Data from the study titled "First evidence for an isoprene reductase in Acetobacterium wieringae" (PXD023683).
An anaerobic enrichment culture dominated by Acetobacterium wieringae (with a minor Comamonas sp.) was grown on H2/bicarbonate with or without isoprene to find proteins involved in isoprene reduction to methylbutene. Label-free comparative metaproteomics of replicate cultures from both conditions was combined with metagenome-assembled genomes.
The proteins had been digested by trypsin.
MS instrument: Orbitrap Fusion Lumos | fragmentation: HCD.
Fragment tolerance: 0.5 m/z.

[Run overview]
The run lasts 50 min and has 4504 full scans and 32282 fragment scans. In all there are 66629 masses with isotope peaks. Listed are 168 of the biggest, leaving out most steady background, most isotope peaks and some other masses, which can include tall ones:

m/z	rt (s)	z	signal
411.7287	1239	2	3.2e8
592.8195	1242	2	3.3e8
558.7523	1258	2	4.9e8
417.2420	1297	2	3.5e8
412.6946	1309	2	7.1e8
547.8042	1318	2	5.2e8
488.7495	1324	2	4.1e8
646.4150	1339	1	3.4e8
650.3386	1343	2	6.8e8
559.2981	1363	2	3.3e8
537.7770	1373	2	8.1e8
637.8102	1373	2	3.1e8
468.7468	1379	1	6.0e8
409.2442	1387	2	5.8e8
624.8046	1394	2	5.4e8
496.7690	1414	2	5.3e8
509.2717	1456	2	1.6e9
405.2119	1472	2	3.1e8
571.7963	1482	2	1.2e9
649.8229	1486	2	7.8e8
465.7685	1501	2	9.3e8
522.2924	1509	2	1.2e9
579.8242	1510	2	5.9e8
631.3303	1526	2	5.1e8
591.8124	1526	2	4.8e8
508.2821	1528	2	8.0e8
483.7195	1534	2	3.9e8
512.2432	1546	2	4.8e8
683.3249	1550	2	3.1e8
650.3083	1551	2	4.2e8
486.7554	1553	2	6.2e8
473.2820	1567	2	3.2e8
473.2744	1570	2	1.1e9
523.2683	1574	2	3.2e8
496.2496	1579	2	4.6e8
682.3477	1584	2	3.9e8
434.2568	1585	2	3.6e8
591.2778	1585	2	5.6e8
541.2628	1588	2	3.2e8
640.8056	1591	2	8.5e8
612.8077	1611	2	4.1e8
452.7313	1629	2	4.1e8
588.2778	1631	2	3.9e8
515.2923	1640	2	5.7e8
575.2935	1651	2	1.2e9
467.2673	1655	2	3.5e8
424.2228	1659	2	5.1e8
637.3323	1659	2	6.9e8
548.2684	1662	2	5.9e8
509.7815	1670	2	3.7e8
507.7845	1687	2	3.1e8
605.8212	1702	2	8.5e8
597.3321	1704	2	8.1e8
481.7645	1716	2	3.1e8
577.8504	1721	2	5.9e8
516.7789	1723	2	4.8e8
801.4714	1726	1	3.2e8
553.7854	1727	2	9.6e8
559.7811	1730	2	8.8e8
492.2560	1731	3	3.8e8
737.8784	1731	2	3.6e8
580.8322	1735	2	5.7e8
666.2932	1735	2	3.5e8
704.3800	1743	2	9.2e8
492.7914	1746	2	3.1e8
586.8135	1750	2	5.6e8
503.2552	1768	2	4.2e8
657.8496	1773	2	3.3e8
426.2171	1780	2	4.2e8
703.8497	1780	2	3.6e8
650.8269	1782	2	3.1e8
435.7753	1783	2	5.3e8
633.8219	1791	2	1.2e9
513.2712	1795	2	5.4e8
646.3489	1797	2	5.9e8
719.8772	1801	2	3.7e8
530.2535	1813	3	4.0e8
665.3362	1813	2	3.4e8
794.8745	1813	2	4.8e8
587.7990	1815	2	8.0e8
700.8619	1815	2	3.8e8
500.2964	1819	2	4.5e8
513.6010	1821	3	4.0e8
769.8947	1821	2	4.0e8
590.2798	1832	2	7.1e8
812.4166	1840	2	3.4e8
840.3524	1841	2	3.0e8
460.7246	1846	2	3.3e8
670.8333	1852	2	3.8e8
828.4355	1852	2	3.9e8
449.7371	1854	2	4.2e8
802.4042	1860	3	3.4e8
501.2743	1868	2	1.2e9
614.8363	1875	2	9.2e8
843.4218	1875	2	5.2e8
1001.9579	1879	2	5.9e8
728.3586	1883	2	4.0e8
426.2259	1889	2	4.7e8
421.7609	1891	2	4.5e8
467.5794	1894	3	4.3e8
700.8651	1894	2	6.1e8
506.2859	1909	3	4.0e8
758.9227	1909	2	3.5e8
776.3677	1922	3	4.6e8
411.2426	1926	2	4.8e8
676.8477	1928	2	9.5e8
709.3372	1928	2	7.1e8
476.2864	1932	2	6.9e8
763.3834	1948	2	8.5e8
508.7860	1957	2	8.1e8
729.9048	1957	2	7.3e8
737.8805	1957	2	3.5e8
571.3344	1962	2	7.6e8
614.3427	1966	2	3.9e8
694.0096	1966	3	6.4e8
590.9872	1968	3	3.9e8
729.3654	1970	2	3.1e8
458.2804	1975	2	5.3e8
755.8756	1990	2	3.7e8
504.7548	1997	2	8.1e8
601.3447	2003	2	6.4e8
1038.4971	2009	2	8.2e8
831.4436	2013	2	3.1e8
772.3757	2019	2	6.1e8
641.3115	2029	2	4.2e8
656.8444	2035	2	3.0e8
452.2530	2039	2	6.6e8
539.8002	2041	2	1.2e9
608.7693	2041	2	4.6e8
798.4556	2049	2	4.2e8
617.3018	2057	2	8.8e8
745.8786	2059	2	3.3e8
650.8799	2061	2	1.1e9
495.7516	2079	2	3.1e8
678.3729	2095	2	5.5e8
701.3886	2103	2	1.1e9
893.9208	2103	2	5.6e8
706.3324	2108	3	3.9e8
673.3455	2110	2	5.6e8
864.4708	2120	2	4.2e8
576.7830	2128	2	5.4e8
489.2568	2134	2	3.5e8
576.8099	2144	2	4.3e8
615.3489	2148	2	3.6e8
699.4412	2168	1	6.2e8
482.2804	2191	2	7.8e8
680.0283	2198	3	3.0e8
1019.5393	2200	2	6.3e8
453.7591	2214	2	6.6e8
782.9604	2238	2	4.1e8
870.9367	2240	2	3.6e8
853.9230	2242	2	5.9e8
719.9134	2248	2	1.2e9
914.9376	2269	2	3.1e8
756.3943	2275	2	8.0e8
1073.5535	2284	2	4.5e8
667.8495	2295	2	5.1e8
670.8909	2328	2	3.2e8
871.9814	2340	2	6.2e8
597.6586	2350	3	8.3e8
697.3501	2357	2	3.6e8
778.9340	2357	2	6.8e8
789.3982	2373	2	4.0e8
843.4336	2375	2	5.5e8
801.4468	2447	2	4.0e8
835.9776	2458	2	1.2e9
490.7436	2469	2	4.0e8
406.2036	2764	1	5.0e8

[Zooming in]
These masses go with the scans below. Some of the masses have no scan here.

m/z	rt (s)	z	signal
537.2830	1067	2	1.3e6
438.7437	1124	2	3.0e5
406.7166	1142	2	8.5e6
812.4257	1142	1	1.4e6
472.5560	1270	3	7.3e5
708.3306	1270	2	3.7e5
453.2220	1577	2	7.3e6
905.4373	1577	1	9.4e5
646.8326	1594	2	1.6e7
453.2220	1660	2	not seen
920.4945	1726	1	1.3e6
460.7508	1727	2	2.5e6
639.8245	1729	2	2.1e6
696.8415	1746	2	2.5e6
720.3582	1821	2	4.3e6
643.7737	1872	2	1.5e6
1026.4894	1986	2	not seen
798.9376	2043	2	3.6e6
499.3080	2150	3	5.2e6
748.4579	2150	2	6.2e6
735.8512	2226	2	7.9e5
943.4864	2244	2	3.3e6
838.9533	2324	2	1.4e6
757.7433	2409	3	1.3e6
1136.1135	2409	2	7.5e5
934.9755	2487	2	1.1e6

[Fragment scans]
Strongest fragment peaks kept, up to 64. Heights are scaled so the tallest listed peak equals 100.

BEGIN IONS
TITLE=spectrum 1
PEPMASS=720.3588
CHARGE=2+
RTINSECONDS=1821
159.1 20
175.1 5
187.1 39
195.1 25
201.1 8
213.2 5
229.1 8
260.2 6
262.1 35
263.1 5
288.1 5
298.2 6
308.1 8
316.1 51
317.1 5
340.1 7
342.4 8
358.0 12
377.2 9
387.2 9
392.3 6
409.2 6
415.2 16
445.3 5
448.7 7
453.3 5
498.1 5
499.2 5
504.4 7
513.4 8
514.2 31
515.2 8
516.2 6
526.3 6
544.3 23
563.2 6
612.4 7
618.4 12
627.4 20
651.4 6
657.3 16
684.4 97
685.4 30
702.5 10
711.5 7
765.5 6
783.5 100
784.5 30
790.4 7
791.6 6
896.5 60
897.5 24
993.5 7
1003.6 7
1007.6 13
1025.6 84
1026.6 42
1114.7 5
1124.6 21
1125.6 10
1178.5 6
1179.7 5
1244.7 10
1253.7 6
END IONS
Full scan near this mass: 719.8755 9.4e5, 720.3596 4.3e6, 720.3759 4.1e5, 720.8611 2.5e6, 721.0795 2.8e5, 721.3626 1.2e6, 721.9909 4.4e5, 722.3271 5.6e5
Peptide matches:
1. GEEVEIVGIHDSR (almost certain)
Peaks accounted for:
m/z 159.1: a2
m/z 175.1: y1
m/z 187.1: b2
m/z 262.1: y2
m/z 288.1: a3
m/z 298.2: b3-H2O
m/z 316.1: b3
m/z 377.2: y3
m/z 387.2: a4
m/z 392.3: y7^2+
m/z 415.2: b4
m/z 513.4: y9^2+
m/z 514.2: y4
m/z 515.2: y4 M+1
m/z 526.3: b5-H2O
m/z 544.3: b5
m/z 618.4: y11-H2O^2+
m/z 627.4: y5
m/z 657.3: b6
m/z 684.4: y6
m/z 685.4: y6 M+1
m/z 711.5: prec-H2O^2+
m/z 765.5: y7-H2O
m/z 783.5: y7
m/z 784.5: y7 M+1
m/z 896.5: y8
m/z 897.5: y8 M+1
m/z 1007.6: y9-H2O
m/z 1025.6: y9
m/z 1026.6: y9 M+1
m/z 1124.6: y10
m/z 1125.6: y10 M+1
m/z 1178.5: b11
m/z 1179.7: b11 M+1
m/z 1253.7: y11

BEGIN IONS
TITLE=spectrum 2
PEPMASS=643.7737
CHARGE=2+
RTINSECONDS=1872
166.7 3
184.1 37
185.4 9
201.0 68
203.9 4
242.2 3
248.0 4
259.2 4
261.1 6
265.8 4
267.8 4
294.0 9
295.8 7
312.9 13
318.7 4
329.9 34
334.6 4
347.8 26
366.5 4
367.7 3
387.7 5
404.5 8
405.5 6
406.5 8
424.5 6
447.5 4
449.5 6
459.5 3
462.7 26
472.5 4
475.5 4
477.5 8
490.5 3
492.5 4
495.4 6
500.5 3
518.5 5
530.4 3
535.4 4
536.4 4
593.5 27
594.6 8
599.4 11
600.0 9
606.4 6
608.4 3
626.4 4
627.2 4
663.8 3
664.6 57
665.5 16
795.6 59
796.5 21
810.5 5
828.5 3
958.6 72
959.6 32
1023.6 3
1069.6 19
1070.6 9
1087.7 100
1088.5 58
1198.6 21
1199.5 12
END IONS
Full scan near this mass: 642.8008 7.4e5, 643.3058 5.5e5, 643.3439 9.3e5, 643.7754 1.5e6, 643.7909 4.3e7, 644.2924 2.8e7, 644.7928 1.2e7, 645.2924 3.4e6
Peptide matches: no reliable match

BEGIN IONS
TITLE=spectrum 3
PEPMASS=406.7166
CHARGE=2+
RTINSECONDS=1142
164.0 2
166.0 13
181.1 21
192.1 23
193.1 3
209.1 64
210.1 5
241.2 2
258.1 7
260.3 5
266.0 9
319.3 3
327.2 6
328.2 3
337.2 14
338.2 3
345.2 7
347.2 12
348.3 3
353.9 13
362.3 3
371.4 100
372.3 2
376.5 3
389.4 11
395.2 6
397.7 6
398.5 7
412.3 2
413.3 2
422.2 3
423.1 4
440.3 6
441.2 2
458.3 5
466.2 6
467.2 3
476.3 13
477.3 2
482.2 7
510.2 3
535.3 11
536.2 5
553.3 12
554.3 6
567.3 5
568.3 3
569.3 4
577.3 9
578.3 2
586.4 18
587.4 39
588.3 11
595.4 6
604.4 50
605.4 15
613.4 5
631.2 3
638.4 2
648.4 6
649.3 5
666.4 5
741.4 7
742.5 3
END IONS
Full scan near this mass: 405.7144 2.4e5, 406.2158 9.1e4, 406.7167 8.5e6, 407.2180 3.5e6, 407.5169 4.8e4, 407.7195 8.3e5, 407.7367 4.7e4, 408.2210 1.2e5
Peptide matches:
1. AHQESLK (almost certain)
Peaks accounted for:
m/z 181.1: a2
m/z 192.1: b2-NH3
m/z 209.1: b2
m/z 260.3: y2
m/z 337.2: b3
m/z 347.2: y3
m/z 371.4: y6^2+
m/z 458.3: y4-H2O
m/z 466.2: b4
m/z 476.3: y4
m/z 477.3: y4 M+1
m/z 535.3: b5-H2O
m/z 553.3: b5
m/z 554.3: b5 M+1
m/z 586.4: y5-H2O
m/z 587.4: y5-NH3
m/z 588.3: y5-NH3 M+1
m/z 604.4: y5
m/z 605.4: y5 M+1
m/z 638.4: a6
m/z 648.4: b6-H2O
m/z 666.4: b6
m/z 741.4: y6
m/z 742.5: y6 M+1

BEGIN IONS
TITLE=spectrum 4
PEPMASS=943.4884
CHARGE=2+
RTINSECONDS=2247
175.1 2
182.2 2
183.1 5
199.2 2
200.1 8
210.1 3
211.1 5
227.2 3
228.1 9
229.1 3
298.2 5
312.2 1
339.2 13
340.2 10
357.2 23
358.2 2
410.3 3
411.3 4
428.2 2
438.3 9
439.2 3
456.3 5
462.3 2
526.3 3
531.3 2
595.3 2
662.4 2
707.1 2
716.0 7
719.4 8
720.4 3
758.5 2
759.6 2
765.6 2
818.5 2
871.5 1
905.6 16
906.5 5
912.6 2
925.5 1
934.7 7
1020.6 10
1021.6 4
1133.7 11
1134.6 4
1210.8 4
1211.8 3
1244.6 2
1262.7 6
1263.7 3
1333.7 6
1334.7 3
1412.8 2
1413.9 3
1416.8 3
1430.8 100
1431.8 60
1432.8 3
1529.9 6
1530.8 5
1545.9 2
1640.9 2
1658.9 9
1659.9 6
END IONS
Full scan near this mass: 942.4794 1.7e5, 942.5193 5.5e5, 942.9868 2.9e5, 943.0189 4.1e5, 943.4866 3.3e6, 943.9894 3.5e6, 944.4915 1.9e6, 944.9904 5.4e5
Peptide matches:
1. QVEVPAEIDSVGSLGVMR (almost certain)
Peaks accounted for:
m/z 175.1: y1
m/z 200.1: a2
m/z 210.1: b2-H2O
m/z 211.1: b2-NH3
m/z 228.1: b2
m/z 339.2: b3-H2O
m/z 357.2: b3
m/z 358.2: b3 M+1
m/z 428.2: a4
m/z 438.3: b4-H2O
m/z 456.3: b4
m/z 462.3: y4
m/z 662.4: y6
m/z 716.0: y14^2+
m/z 719.4: y7
m/z 720.4: y7 M+1
m/z 765.6: y15^2+
m/z 818.5: y8
m/z 905.6: y9
m/z 906.5: y9 M+1
m/z 934.7: prec-H2O^2+
m/z 1020.6: y10
m/z 1021.6: y10 M+1
m/z 1133.7: y11
m/z 1134.6: y11 M+1
m/z 1262.7: y12
m/z 1263.7: y12 M+1
m/z 1333.7: y13
m/z 1334.7: y13 M+1
m/z 1412.8: y14-H2O
m/z 1413.9: y14-NH3
m/z 1430.8: y14
m/z 1431.8: y14 M+1
m/z 1529.9: y15
m/z 1530.8: y15 M+1
m/z 1640.9: y16-H2O
m/z 1658.9: y16
m/z 1659.9: y16 M+1

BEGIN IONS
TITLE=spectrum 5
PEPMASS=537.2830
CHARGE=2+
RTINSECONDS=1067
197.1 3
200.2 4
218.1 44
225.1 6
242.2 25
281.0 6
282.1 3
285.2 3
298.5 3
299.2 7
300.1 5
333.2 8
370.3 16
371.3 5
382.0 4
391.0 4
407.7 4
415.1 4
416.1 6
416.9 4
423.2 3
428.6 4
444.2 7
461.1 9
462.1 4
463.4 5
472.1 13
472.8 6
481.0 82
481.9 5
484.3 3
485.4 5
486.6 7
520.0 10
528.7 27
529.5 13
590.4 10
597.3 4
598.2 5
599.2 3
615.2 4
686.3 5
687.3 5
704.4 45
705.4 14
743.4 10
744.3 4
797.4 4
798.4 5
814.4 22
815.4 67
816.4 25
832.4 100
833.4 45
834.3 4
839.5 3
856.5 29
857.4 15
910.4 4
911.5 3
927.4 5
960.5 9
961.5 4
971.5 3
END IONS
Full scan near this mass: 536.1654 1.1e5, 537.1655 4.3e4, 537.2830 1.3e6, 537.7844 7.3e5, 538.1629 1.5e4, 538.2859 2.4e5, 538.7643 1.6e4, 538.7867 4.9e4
Peptide matches:
1. LKQNEQDAK (almost certain)
Peaks accounted for:
m/z 200.2: y2-H2O
m/z 218.1: y2
m/z 225.1: b2-NH3
m/z 242.2: b2
m/z 333.2: y3
m/z 370.3: b3
m/z 371.3: b3 M+1
m/z 481.0: y8^2+
m/z 484.3: b4
m/z 590.4: y5
m/z 686.3: y6-H2O
m/z 687.3: y6-NH3
m/z 704.4: y6
m/z 705.4: y6 M+1
m/z 814.4: y7-H2O
m/z 815.4: y7-NH3
m/z 816.4: y7-NH3 M+1
m/z 832.4: y7
m/z 833.4: y7 M+1
m/z 839.5: b7-NH3
m/z 856.5: b7
m/z 857.4: b7 M+1
m/z 910.4: b8-NH3
m/z 911.5: b8-NH3 M+1
m/z 927.4: b8
m/z 960.5: y8
m/z 961.5: y8 M+1

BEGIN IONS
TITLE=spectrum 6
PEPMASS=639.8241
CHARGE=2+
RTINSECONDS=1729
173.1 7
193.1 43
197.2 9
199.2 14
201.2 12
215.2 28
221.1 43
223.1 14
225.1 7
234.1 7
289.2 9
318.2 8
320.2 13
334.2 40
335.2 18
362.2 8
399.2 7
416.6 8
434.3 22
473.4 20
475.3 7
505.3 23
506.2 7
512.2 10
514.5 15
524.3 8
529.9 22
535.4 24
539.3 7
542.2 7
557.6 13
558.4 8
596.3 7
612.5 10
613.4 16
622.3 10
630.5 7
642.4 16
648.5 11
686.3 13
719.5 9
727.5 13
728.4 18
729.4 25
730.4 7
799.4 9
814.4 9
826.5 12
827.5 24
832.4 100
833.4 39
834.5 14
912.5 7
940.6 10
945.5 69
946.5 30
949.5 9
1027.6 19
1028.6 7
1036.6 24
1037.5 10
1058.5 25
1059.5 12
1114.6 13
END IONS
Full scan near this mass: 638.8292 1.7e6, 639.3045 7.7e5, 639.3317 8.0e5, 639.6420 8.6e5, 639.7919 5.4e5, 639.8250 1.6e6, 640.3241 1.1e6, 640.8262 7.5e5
Peptide matches:
1. ELSDDAITVTSK (almost certain)
Peaks accounted for:
m/z 215.2: a2
m/z 225.1: b2-H2O
m/z 234.1: y2
m/z 318.2: y3-NH3
m/z 335.2: y3
m/z 434.3: y4
m/z 475.3: y9^2+
m/z 535.4: y5
m/z 542.2: b5-H2O
m/z 613.4: b6-H2O
m/z 630.5: y6-H2O
m/z 648.5: y6
m/z 719.5: y7
m/z 827.5: b8-H2O
m/z 834.5: y8
m/z 949.5: y9
m/z 1027.6: b10-H2O
m/z 1028.6: b10-H2O M+1
m/z 1036.6: y10
m/z 1037.5: y10 M+1
m/z 1114.6: b11-H2O

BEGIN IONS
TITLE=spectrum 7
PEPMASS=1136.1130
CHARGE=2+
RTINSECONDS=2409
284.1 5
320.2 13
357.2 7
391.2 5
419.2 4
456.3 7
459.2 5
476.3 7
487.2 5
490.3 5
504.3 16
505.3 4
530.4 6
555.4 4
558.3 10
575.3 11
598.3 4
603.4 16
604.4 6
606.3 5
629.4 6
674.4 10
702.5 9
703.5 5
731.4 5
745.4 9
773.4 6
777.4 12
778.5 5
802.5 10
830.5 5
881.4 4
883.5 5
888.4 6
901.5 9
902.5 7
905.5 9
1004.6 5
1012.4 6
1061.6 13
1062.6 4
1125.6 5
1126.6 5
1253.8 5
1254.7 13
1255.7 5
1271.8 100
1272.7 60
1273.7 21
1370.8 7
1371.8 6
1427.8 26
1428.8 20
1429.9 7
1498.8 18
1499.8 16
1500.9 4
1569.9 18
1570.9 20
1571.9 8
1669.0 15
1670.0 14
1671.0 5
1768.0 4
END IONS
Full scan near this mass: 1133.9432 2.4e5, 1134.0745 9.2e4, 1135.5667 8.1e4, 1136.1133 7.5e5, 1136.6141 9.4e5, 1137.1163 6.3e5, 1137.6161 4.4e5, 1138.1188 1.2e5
Peptide matches:
1. FGDLAVVAAGVPLGVQGNTNMIK (almost certain)
Peaks accounted for:
m/z 320.2: b3
m/z 391.2: y3
m/z 476.3: a5
m/z 504.3: b5
m/z 505.3: y4
m/z 575.3: a6
m/z 603.4: b6
m/z 604.4: b6 M+1
m/z 606.3: y5
m/z 674.4: a7
m/z 702.5: b7
m/z 745.4: a8
m/z 773.4: b8
m/z 777.4: y7
m/z 778.5: y7 M+1
m/z 883.5: b10-H2O
m/z 888.4: y8-NH3
m/z 901.5: b10
m/z 905.5: y8
m/z 1004.6: y9
m/z 1061.6: y10
m/z 1062.6: y10 M+1
m/z 1253.8: y12-H2O
m/z 1254.7: y12-NH3
m/z 1255.7: y12-NH3 M+1
m/z 1271.8: y12
m/z 1272.7: y12 M+1
m/z 1370.8: y13
m/z 1371.8: y13 M+1
m/z 1427.8: y14
m/z 1428.8: y14 M+1
m/z 1498.8: y15
m/z 1499.8: y15 M+1
m/z 1569.9: y16
m/z 1570.9: y16 M+1
m/z 1669.0: y17
m/z 1670.0: y17 M+1
m/z 1768.0: y18

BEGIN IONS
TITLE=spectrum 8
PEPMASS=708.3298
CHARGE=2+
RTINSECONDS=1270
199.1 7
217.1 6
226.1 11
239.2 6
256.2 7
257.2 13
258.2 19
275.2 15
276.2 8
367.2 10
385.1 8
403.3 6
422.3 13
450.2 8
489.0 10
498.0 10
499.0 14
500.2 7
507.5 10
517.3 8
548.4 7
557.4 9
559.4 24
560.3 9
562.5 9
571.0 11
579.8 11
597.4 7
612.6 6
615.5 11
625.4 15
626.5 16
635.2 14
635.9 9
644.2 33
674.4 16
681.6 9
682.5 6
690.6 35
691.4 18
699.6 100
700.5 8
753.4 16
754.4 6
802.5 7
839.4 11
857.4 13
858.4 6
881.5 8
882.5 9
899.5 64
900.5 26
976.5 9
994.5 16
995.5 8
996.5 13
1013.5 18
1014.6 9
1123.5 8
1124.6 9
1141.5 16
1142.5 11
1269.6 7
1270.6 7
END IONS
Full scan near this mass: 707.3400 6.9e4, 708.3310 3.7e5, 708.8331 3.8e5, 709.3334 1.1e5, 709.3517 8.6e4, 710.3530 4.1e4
Peptide matches:
1. EGSENPKDHFQK (almost certain)
Peaks accounted for:
m/z 256.2: b3-H2O
m/z 257.2: y2-H2O
m/z 258.2: y2-NH3
m/z 275.2: y2
m/z 385.1: b4-H2O
m/z 403.3: b4
m/z 422.3: y3
m/z 450.2: y7^2+
m/z 507.5: y8^2+
m/z 517.3: b5
m/z 559.4: y4
m/z 560.3: y4 M+1
m/z 615.5: y10^2+
m/z 644.2: y11^2+
m/z 674.4: y5
m/z 699.6: prec-H2O^2+
m/z 802.5: y6
m/z 839.4: b8-H2O
m/z 857.4: b8
m/z 858.4: b8 M+1
m/z 881.5: y7-H2O
m/z 882.5: y7-NH3
m/z 899.5: y7
m/z 900.5: y7 M+1
m/z 976.5: b9-H2O
m/z 994.5: b9
m/z 996.5: y8-NH3
m/z 1013.5: y8
m/z 1014.6: y8 M+1
m/z 1123.5: b10-H2O
m/z 1124.6: y9-H2O or b10-NH3
m/z 1141.5: b10

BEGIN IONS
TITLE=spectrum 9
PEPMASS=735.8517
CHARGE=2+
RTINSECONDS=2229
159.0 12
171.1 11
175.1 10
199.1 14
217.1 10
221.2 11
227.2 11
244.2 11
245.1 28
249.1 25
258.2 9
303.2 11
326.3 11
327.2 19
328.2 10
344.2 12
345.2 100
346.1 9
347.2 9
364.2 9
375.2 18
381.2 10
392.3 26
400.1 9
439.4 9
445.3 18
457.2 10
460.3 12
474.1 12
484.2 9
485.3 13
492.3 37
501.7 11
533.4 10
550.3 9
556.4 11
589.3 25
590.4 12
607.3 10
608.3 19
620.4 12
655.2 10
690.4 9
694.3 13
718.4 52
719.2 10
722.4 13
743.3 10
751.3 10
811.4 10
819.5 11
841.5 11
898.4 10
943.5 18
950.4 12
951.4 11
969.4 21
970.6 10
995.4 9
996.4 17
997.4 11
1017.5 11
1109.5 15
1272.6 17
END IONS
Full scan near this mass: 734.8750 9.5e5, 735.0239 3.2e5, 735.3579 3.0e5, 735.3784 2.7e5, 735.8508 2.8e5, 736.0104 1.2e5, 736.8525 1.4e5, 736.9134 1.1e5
Peptide matches: unassigned

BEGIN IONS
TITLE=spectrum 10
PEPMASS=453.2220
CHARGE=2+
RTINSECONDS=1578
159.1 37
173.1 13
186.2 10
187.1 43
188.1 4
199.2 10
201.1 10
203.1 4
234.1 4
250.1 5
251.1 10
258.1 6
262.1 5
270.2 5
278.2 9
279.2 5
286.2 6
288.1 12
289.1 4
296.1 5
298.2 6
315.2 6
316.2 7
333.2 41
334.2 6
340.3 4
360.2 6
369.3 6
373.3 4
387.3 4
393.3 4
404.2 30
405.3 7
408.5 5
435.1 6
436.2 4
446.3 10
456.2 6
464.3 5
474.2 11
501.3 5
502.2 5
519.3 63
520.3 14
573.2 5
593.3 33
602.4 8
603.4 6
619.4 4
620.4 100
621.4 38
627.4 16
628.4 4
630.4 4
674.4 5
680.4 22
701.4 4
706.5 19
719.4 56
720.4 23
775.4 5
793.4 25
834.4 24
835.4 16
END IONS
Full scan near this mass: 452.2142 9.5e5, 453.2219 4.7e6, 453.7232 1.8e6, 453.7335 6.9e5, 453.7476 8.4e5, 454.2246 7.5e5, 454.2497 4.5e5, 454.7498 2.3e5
Peptide matches:
1. ADVTN[+0.9840]AWK (highly likely)
Peaks accounted for:
m/z 187.1: b2
m/z 258.1: a3
m/z 286.2: b3
m/z 315.2: y2-H2O
m/z 316.2: y2-NH3
m/z 333.2: y2
m/z 360.2: y6^2+
m/z 369.3: b4-H2O
m/z 404.2: y3
m/z 405.3: y3 M+1
m/z 474.2: a5
m/z 501.3: y4-H2O
m/z 519.3: y4
m/z 520.3: y4 M+1
m/z 573.2: b6
m/z 602.4: y5-H2O
m/z 620.4: y5
m/z 621.4: y5 M+1
m/z 701.4: y6-H2O
m/z 719.4: y6
m/z 720.4: y6 M+1
m/z 834.4: y7
m/z 835.4: y7 M+1

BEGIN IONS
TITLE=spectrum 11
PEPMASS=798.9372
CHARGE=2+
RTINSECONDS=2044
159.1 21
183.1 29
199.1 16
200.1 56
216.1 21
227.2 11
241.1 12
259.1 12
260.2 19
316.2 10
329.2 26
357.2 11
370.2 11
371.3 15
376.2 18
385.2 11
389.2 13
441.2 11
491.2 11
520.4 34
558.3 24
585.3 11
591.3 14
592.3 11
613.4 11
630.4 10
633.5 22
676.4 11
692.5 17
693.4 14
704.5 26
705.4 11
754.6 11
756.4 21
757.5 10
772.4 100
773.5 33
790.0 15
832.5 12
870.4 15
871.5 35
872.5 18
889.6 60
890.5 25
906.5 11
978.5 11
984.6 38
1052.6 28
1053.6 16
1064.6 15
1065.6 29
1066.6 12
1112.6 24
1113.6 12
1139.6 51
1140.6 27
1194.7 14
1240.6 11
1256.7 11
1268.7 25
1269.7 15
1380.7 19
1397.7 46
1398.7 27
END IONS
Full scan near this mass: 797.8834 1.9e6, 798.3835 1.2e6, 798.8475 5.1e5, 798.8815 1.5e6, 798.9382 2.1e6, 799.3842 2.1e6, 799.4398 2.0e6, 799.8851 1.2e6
Peptide matches:
1. GVVTQQLVPLADGSGR (highly likely)
Peaks accounted for:
m/z 329.2: a4
m/z 357.2: b4
m/z 376.2: y4
m/z 491.2: y5
m/z 585.3: a6
m/z 613.4: b6
m/z 772.4: y8
m/z 773.5: y8 M+1
m/z 790.0: prec-H2O^2+
m/z 871.5: y9
m/z 872.5: y9 M+1
m/z 984.6: y10
m/z 1112.6: y11
m/z 1113.6: y11 M+1
m/z 1240.6: y12

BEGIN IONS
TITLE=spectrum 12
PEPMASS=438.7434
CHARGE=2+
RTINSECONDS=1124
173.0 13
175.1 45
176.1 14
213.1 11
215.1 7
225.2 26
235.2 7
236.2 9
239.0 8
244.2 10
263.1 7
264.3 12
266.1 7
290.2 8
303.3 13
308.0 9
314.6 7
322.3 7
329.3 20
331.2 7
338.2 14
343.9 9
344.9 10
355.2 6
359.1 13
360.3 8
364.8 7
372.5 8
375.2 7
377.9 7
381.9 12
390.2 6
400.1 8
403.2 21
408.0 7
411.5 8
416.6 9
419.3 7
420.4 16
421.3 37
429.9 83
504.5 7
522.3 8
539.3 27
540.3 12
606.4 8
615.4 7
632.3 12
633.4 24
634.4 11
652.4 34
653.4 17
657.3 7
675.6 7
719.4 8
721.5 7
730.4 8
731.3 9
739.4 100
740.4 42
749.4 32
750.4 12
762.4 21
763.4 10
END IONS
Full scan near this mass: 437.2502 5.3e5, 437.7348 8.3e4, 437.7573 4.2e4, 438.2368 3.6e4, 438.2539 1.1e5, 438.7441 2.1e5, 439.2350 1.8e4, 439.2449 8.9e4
Peptide matches:
1. HSIVHQR (more likely than not)
Peaks accounted for:
m/z 175.1: y1
m/z 225.2: b2
m/z 303.3: y2
m/z 338.2: b3
m/z 419.3: b4-H2O
m/z 429.9: prec-H2O^2+
m/z 522.3: y4-NH3
m/z 539.3: y4
m/z 540.3: y4 M+1
m/z 652.4: y5
m/z 653.4: y5 M+1
m/z 721.5: y6-H2O
m/z 739.4: y6
m/z 740.4: y6 M+1

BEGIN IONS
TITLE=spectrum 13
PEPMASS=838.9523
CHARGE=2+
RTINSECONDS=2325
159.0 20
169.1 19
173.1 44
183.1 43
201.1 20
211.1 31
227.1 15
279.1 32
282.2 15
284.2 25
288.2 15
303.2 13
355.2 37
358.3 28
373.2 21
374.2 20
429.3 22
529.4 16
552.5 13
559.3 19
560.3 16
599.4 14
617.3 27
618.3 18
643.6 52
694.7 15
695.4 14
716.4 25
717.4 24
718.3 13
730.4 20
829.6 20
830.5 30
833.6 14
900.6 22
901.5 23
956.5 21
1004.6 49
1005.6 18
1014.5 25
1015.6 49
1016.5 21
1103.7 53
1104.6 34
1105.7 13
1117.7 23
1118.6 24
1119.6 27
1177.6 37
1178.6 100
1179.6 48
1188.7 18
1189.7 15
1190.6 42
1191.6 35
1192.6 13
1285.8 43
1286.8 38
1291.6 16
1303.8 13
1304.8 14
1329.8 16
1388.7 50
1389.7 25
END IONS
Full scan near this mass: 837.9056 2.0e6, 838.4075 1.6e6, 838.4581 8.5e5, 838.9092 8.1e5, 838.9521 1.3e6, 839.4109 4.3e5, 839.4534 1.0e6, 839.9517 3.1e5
Peptide matches:
1. TVTALSPYIMGLAPNK at M+1 (highly likely)
Peaks accounted for:
m/z 173.1: a2
m/z 183.1: b2-H2O
m/z 201.1: b2
m/z 284.2: b3-H2O
m/z 355.2: b4-H2O
m/z 358.3: y3
m/z 373.2: b4
m/z 429.3: y4
m/z 552.5: y10^2+
m/z 599.4: y6
m/z 730.4: y7
m/z 829.6: prec-H2O^2+
m/z 833.6: b8
m/z 1103.7: y10
m/z 1104.6: y10 M+1
m/z 1190.6: y11
m/z 1191.6: y11 M+1
m/z 1303.8: y12

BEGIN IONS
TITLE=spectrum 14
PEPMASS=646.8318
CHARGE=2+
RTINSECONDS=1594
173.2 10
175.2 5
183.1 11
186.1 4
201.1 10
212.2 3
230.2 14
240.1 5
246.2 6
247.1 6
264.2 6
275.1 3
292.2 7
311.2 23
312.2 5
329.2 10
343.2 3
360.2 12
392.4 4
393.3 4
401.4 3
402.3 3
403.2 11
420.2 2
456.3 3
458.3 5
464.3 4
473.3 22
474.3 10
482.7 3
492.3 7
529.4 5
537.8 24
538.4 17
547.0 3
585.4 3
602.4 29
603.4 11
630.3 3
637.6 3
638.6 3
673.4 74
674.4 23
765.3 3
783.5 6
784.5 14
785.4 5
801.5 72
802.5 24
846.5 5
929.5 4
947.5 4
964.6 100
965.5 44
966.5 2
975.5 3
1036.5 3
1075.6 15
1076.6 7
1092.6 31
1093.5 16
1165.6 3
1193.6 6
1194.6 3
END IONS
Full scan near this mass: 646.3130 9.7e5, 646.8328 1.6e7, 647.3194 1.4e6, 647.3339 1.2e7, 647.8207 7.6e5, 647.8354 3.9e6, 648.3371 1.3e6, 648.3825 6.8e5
Peptide matches:
1. VTQYQAEINAR (almost certain)
Peaks accounted for:
m/z 173.2: a2
m/z 175.2: y1
m/z 183.1: b2-H2O
m/z 201.1: b2
m/z 246.2: y2
m/z 311.2: b3-H2O
m/z 329.2: b3
m/z 343.2: y3-NH3
m/z 360.2: y3
m/z 401.4: y7^2+
m/z 456.3: y4-NH3
m/z 464.3: a4
m/z 473.3: y4
m/z 482.7: y8^2+
m/z 492.3: b4
m/z 537.8: y9-H2O^2+
m/z 547.0: y9^2+
m/z 585.4: y5-NH3
m/z 602.4: y5
m/z 603.4: y5 M+1
m/z 673.4: y6
m/z 674.4: y6 M+1
m/z 783.5: y7-H2O
m/z 784.5: y7-NH3
m/z 785.4: y7-NH3 M+1
m/z 801.5: y7
m/z 802.5: y7 M+1
m/z 947.5: y8-NH3
m/z 964.6: y8
m/z 965.5: y8 M+1
m/z 1075.6: y9-NH3
m/z 1076.6: y9-NH3 M+1
m/z 1092.6: y9
m/z 1093.5: y9 M+1
m/z 1193.6: y10
m/z 1194.6: y10 M+1

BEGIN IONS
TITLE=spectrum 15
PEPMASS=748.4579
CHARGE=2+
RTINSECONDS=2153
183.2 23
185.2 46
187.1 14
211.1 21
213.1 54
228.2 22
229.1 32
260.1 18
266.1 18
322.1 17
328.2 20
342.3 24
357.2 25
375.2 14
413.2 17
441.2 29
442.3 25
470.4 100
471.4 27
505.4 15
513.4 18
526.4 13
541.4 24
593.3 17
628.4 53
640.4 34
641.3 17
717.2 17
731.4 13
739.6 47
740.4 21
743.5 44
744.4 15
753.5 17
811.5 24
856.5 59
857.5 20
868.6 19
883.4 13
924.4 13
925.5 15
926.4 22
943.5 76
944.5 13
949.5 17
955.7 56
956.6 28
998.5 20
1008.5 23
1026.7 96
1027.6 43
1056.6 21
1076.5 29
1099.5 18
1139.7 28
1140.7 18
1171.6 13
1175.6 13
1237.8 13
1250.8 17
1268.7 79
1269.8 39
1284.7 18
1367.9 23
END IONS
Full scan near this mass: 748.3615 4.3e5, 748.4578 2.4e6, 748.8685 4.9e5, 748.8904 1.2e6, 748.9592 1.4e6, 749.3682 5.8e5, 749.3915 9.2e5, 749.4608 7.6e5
Peptide matches:
1. KVEIAVIDGTPLLK (almost certain)
Peaks accounted for:
m/z 228.2: b2
m/z 260.1: y2
m/z 357.2: b3
m/z 470.4: y4
m/z 471.4: y4 M+1
m/z 513.4: a5
m/z 541.4: b5
m/z 628.4: y6
m/z 640.4: b6
m/z 641.3: b6 M+1
m/z 739.6: prec-H2O^2+
m/z 743.5: y7
m/z 744.4: y7 M+1
m/z 753.5: b7
m/z 856.5: y8
m/z 857.5: y8 M+1
m/z 868.6: b8
m/z 925.5: b9
m/z 955.7: y9
m/z 956.6: y9 M+1
m/z 1026.7: y10
m/z 1027.6: y10 M+1
m/z 1139.7: y11
m/z 1140.7: y11 M+1
m/z 1250.8: y12-H2O
m/z 1268.7: y12
m/z 1269.8: y12 M+1
m/z 1367.9: y13

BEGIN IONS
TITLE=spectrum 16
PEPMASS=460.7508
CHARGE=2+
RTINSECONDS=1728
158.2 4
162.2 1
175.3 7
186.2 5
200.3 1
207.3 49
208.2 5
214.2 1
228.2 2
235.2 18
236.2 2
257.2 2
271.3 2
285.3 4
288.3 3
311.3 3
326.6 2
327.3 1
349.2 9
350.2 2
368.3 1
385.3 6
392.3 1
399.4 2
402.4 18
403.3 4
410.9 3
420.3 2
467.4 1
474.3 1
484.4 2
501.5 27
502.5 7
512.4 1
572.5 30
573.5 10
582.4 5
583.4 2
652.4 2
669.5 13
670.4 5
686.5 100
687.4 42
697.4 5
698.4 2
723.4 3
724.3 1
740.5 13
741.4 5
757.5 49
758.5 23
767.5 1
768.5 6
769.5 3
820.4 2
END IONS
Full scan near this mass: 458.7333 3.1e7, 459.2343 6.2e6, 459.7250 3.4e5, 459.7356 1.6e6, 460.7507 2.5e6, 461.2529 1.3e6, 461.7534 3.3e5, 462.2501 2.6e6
Peptide matches:
1. YANAVNIR (almost certain)
Peaks accounted for:
m/z 158.2: y1-NH3
m/z 175.3: y1
m/z 207.3: a2
m/z 235.2: b2
m/z 271.3: y2-NH3
m/z 288.3: y2
m/z 349.2: b3
m/z 350.2: b3 M+1
m/z 385.3: y3-NH3
m/z 402.4: y3
m/z 420.3: b4
m/z 484.4: y4-NH3
m/z 501.5: y4
m/z 572.5: y5
m/z 573.5: y5 M+1
m/z 669.5: y6-NH3
m/z 670.4: y6-NH3 M+1
m/z 686.5: y6
m/z 687.4: y6 M+1
m/z 740.5: y7-NH3
m/z 741.4: y7-NH3 M+1
m/z 757.5: y7
m/z 758.5: y7 M+1

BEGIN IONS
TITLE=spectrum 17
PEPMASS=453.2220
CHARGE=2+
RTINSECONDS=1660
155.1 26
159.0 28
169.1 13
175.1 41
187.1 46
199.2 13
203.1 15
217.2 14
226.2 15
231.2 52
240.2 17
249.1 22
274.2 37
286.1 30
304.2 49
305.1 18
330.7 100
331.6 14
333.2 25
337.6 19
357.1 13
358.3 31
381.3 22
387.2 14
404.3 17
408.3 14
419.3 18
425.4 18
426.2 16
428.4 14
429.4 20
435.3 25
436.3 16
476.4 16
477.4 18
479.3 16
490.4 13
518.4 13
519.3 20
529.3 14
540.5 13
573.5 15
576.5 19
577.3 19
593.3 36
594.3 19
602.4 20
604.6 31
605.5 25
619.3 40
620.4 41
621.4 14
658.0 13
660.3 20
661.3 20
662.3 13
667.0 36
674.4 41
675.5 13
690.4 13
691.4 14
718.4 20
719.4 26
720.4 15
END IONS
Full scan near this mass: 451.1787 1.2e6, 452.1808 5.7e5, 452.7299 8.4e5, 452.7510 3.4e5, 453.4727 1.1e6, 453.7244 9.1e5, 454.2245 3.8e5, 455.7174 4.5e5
Same precursor as scan 10. Shared peaks include that scan's b2, b3, y2, y3, y4, y5 and y6.
Peptide matches:
1. ADVTN[+0.9840]AWK (almost certain)
Peaks accounted for:
m/z 169.1: b2-H2O
m/z 187.1: b2
m/z 286.1: b3
m/z 333.2: y2
m/z 387.2: b4
m/z 404.3: y3
m/z 519.3: y4
m/z 620.4: y5
m/z 621.4: y5 M+1
m/z 719.4: y6
m/z 720.4: y6 M+1

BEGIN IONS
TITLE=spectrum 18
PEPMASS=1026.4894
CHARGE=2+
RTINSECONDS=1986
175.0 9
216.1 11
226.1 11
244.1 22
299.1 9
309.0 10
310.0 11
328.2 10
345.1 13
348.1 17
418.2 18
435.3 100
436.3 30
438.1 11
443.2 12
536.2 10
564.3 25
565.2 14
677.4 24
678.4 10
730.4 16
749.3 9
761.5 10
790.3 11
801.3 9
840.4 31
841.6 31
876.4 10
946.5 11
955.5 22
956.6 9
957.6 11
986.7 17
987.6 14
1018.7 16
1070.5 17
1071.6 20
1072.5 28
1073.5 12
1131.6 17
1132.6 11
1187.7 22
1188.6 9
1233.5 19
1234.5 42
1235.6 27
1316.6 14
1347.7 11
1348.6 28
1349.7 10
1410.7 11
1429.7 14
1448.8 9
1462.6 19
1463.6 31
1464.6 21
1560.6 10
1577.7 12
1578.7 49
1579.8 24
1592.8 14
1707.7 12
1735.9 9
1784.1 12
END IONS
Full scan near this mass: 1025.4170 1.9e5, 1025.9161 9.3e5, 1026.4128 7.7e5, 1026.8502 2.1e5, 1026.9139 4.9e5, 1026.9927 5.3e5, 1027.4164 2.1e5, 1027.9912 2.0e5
Peptide matches:
1. MKNDN[+0.9840]GFIAALDQSGGSTPK (about even)
2. MKN[+0.9840]DNGFIAALDQSGGSTPK (less likely)
Localization is not certain.
Peaks accounted for (first sequence):
m/z 226.1: y2-H2O
m/z 244.1: y2
m/z 328.2: y3-NH3
m/z 345.1: y3
m/z 761.5: y8
m/z 790.3: b7-H2O
m/z 876.4: y9
m/z 1131.6: y12
m/z 1132.6: y12 M+1
m/z 1448.8: y15
m/z 1707.7: b17

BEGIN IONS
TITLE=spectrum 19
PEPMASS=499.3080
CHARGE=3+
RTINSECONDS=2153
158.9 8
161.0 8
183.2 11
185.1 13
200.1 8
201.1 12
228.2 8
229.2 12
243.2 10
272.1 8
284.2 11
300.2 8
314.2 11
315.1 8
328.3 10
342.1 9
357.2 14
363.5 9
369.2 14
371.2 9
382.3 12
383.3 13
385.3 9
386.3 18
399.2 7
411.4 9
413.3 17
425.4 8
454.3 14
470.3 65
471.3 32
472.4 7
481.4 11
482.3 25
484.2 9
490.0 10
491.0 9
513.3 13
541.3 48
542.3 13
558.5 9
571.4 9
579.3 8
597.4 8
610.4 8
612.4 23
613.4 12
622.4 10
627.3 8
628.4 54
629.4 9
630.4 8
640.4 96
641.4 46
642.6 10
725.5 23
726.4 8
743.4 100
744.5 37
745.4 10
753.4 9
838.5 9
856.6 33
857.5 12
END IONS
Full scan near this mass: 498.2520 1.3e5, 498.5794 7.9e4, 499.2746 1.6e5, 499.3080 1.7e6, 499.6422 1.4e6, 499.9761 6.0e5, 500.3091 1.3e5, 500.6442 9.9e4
The same neutral mass as scan 15, at another charge and at about the same time. Shared peaks include that scan's b2, b3, b5, b6, b7, y6, y7 and y8.
Peptide matches:
1. KVEIAVIDGTPLLK (almost certain)
Peaks accounted for:
m/z 200.1: a2
m/z 228.2: b2
m/z 243.2: y2-NH3
m/z 357.2: b3
m/z 454.3: b9-H2O^2+
m/z 470.3: y4 or b4
m/z 541.3: b5
m/z 542.3: b5 M+1
m/z 571.4: y5
m/z 612.4: a6
m/z 622.4: b6-H2O
m/z 628.4: y6
m/z 629.4: y6 M+1
m/z 640.4: b6
m/z 641.4: b6 M+1
m/z 743.4: y7
m/z 744.5: y7 M+1
m/z 753.4: b7
m/z 856.6: y8
m/z 857.5: y8 M+1

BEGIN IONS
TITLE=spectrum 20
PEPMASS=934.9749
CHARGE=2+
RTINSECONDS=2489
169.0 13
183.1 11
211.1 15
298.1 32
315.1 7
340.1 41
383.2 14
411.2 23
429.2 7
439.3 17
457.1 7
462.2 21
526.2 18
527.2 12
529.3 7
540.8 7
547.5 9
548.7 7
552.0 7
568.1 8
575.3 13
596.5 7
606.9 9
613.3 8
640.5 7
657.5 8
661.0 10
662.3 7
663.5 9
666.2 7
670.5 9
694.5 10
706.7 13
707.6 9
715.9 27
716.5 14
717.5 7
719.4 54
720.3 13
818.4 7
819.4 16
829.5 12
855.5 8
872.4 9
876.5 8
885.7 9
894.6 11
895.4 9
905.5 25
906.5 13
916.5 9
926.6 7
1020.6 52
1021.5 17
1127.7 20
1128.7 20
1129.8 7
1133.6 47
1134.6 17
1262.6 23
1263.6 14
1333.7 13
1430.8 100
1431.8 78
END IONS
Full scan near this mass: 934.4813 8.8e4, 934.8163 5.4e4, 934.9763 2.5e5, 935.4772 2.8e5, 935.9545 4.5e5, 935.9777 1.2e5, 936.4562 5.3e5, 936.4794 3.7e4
Against scan 4, the neutral mass is about 17.03 Da lighter. Recurring here: that scan's y8, y9, y10, y11, y12, y13, y14 and y14^2+. Shifted by that mass: scan 4's b2 to 211.1, b3 to 340.1, b4 to 439.3.
Peptide matches:
1. [-17.0265]-QVEVPAEIDSVGSLGVMR (almost certain)
Peaks accounted for:
m/z 183.1: a2
m/z 211.1: b2
m/z 340.1: b3
m/z 411.2: a4
m/z 439.3: b4
m/z 462.2: y4
m/z 575.3: y5
m/z 662.3: y6
m/z 715.9: y14^2+
m/z 719.4: y7
m/z 720.3: y7 M+1
m/z 818.4: y8
m/z 905.5: y9
m/z 906.5: y9 M+1
m/z 1020.6: y10
m/z 1021.5: y10 M+1
m/z 1133.6: y11
m/z 1134.6: y11 M+1
m/z 1262.6: y12
m/z 1263.6: y12 M+1
m/z 1333.7: y13
m/z 1430.8: y14
m/z 1431.8: y14 M+1

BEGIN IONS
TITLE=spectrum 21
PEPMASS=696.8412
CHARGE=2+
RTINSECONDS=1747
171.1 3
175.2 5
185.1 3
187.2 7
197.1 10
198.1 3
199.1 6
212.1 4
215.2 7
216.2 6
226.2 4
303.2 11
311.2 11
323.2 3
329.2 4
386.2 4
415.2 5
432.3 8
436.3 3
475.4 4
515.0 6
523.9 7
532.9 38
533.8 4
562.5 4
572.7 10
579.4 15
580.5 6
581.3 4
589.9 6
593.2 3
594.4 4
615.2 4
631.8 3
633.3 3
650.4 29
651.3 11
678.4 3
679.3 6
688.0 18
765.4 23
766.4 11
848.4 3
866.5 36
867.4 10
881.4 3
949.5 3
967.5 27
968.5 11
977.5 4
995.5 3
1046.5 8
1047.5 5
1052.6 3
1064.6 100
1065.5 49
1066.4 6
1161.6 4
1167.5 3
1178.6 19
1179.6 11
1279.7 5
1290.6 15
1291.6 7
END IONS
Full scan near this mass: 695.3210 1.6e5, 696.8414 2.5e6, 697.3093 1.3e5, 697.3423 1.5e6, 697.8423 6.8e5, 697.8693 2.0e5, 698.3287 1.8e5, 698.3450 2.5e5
Peptide matches:
1. LTNPTTDAFEQR (almost certain)
Peaks accounted for:
m/z 175.2: y1
m/z 187.2: a2
m/z 197.1: b2-H2O
m/z 215.2: b2
m/z 303.2: y2
m/z 311.2: b3-H2O
m/z 329.2: b3
m/z 415.2: y3-NH3
m/z 432.3: y3
m/z 532.9: y9^2+
m/z 579.4: y4
m/z 580.5: y4 M+1
m/z 589.9: y10^2+
m/z 633.3: y5-NH3
m/z 650.4: y5
m/z 651.3: y5 M+1
m/z 688.0: prec-H2O^2+
m/z 765.4: y6
m/z 766.4: y6 M+1
m/z 848.4: y7-H2O
m/z 866.5: y7
m/z 867.4: y7 M+1
m/z 949.5: y8-H2O
m/z 967.5: y8
m/z 968.5: y8 M+1
m/z 1046.5: y9-H2O
m/z 1064.6: y9
m/z 1065.5: y9 M+1
m/z 1161.6: y10-NH3
m/z 1178.6: y10
m/z 1179.6: y10 M+1
m/z 1279.7: y11

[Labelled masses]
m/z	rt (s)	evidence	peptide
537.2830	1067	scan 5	LKQNEQDAK
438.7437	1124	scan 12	HSIVHQR (uncertain)
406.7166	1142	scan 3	AHQESLK
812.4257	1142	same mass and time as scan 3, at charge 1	AHQESLK
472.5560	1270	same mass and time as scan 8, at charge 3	EGSENPKDHFQK
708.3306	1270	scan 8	EGSENPKDHFQK
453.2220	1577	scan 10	ADVTN[+0.9840]AWK
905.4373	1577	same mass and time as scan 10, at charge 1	ADVTN[+0.9840]AWK
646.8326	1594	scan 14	VTQYQAEINAR
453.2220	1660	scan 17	ADVTN[+0.9840]AWK
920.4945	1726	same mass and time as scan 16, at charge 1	YANAVNIR
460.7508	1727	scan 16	YANAVNIR
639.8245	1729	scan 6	ELSDDAITVTSK
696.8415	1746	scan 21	LTNPTTDAFEQR
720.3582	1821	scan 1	GEEVEIVGIHDSR
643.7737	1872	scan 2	unassigned
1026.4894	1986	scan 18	MKNDN[+0.9840]GFIAALDQSGGSTPK (uncertain)
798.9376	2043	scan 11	GVVTQQLVPLADGSGR
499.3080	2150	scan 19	KVEIAVIDGTPLLK
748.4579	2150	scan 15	KVEIAVIDGTPLLK
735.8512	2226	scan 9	unassigned
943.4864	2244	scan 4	QVEVPAEIDSVGSLGVMR
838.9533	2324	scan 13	TVTALSPYIMGLAPNK at M+1
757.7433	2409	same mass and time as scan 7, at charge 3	FGDLAVVAAGVPLGVQGNTNMIK
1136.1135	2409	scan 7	FGDLAVVAAGVPLGVQGNTNMIK
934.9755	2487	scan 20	[-17.0265]-QVEVPAEIDSVGSLGVMR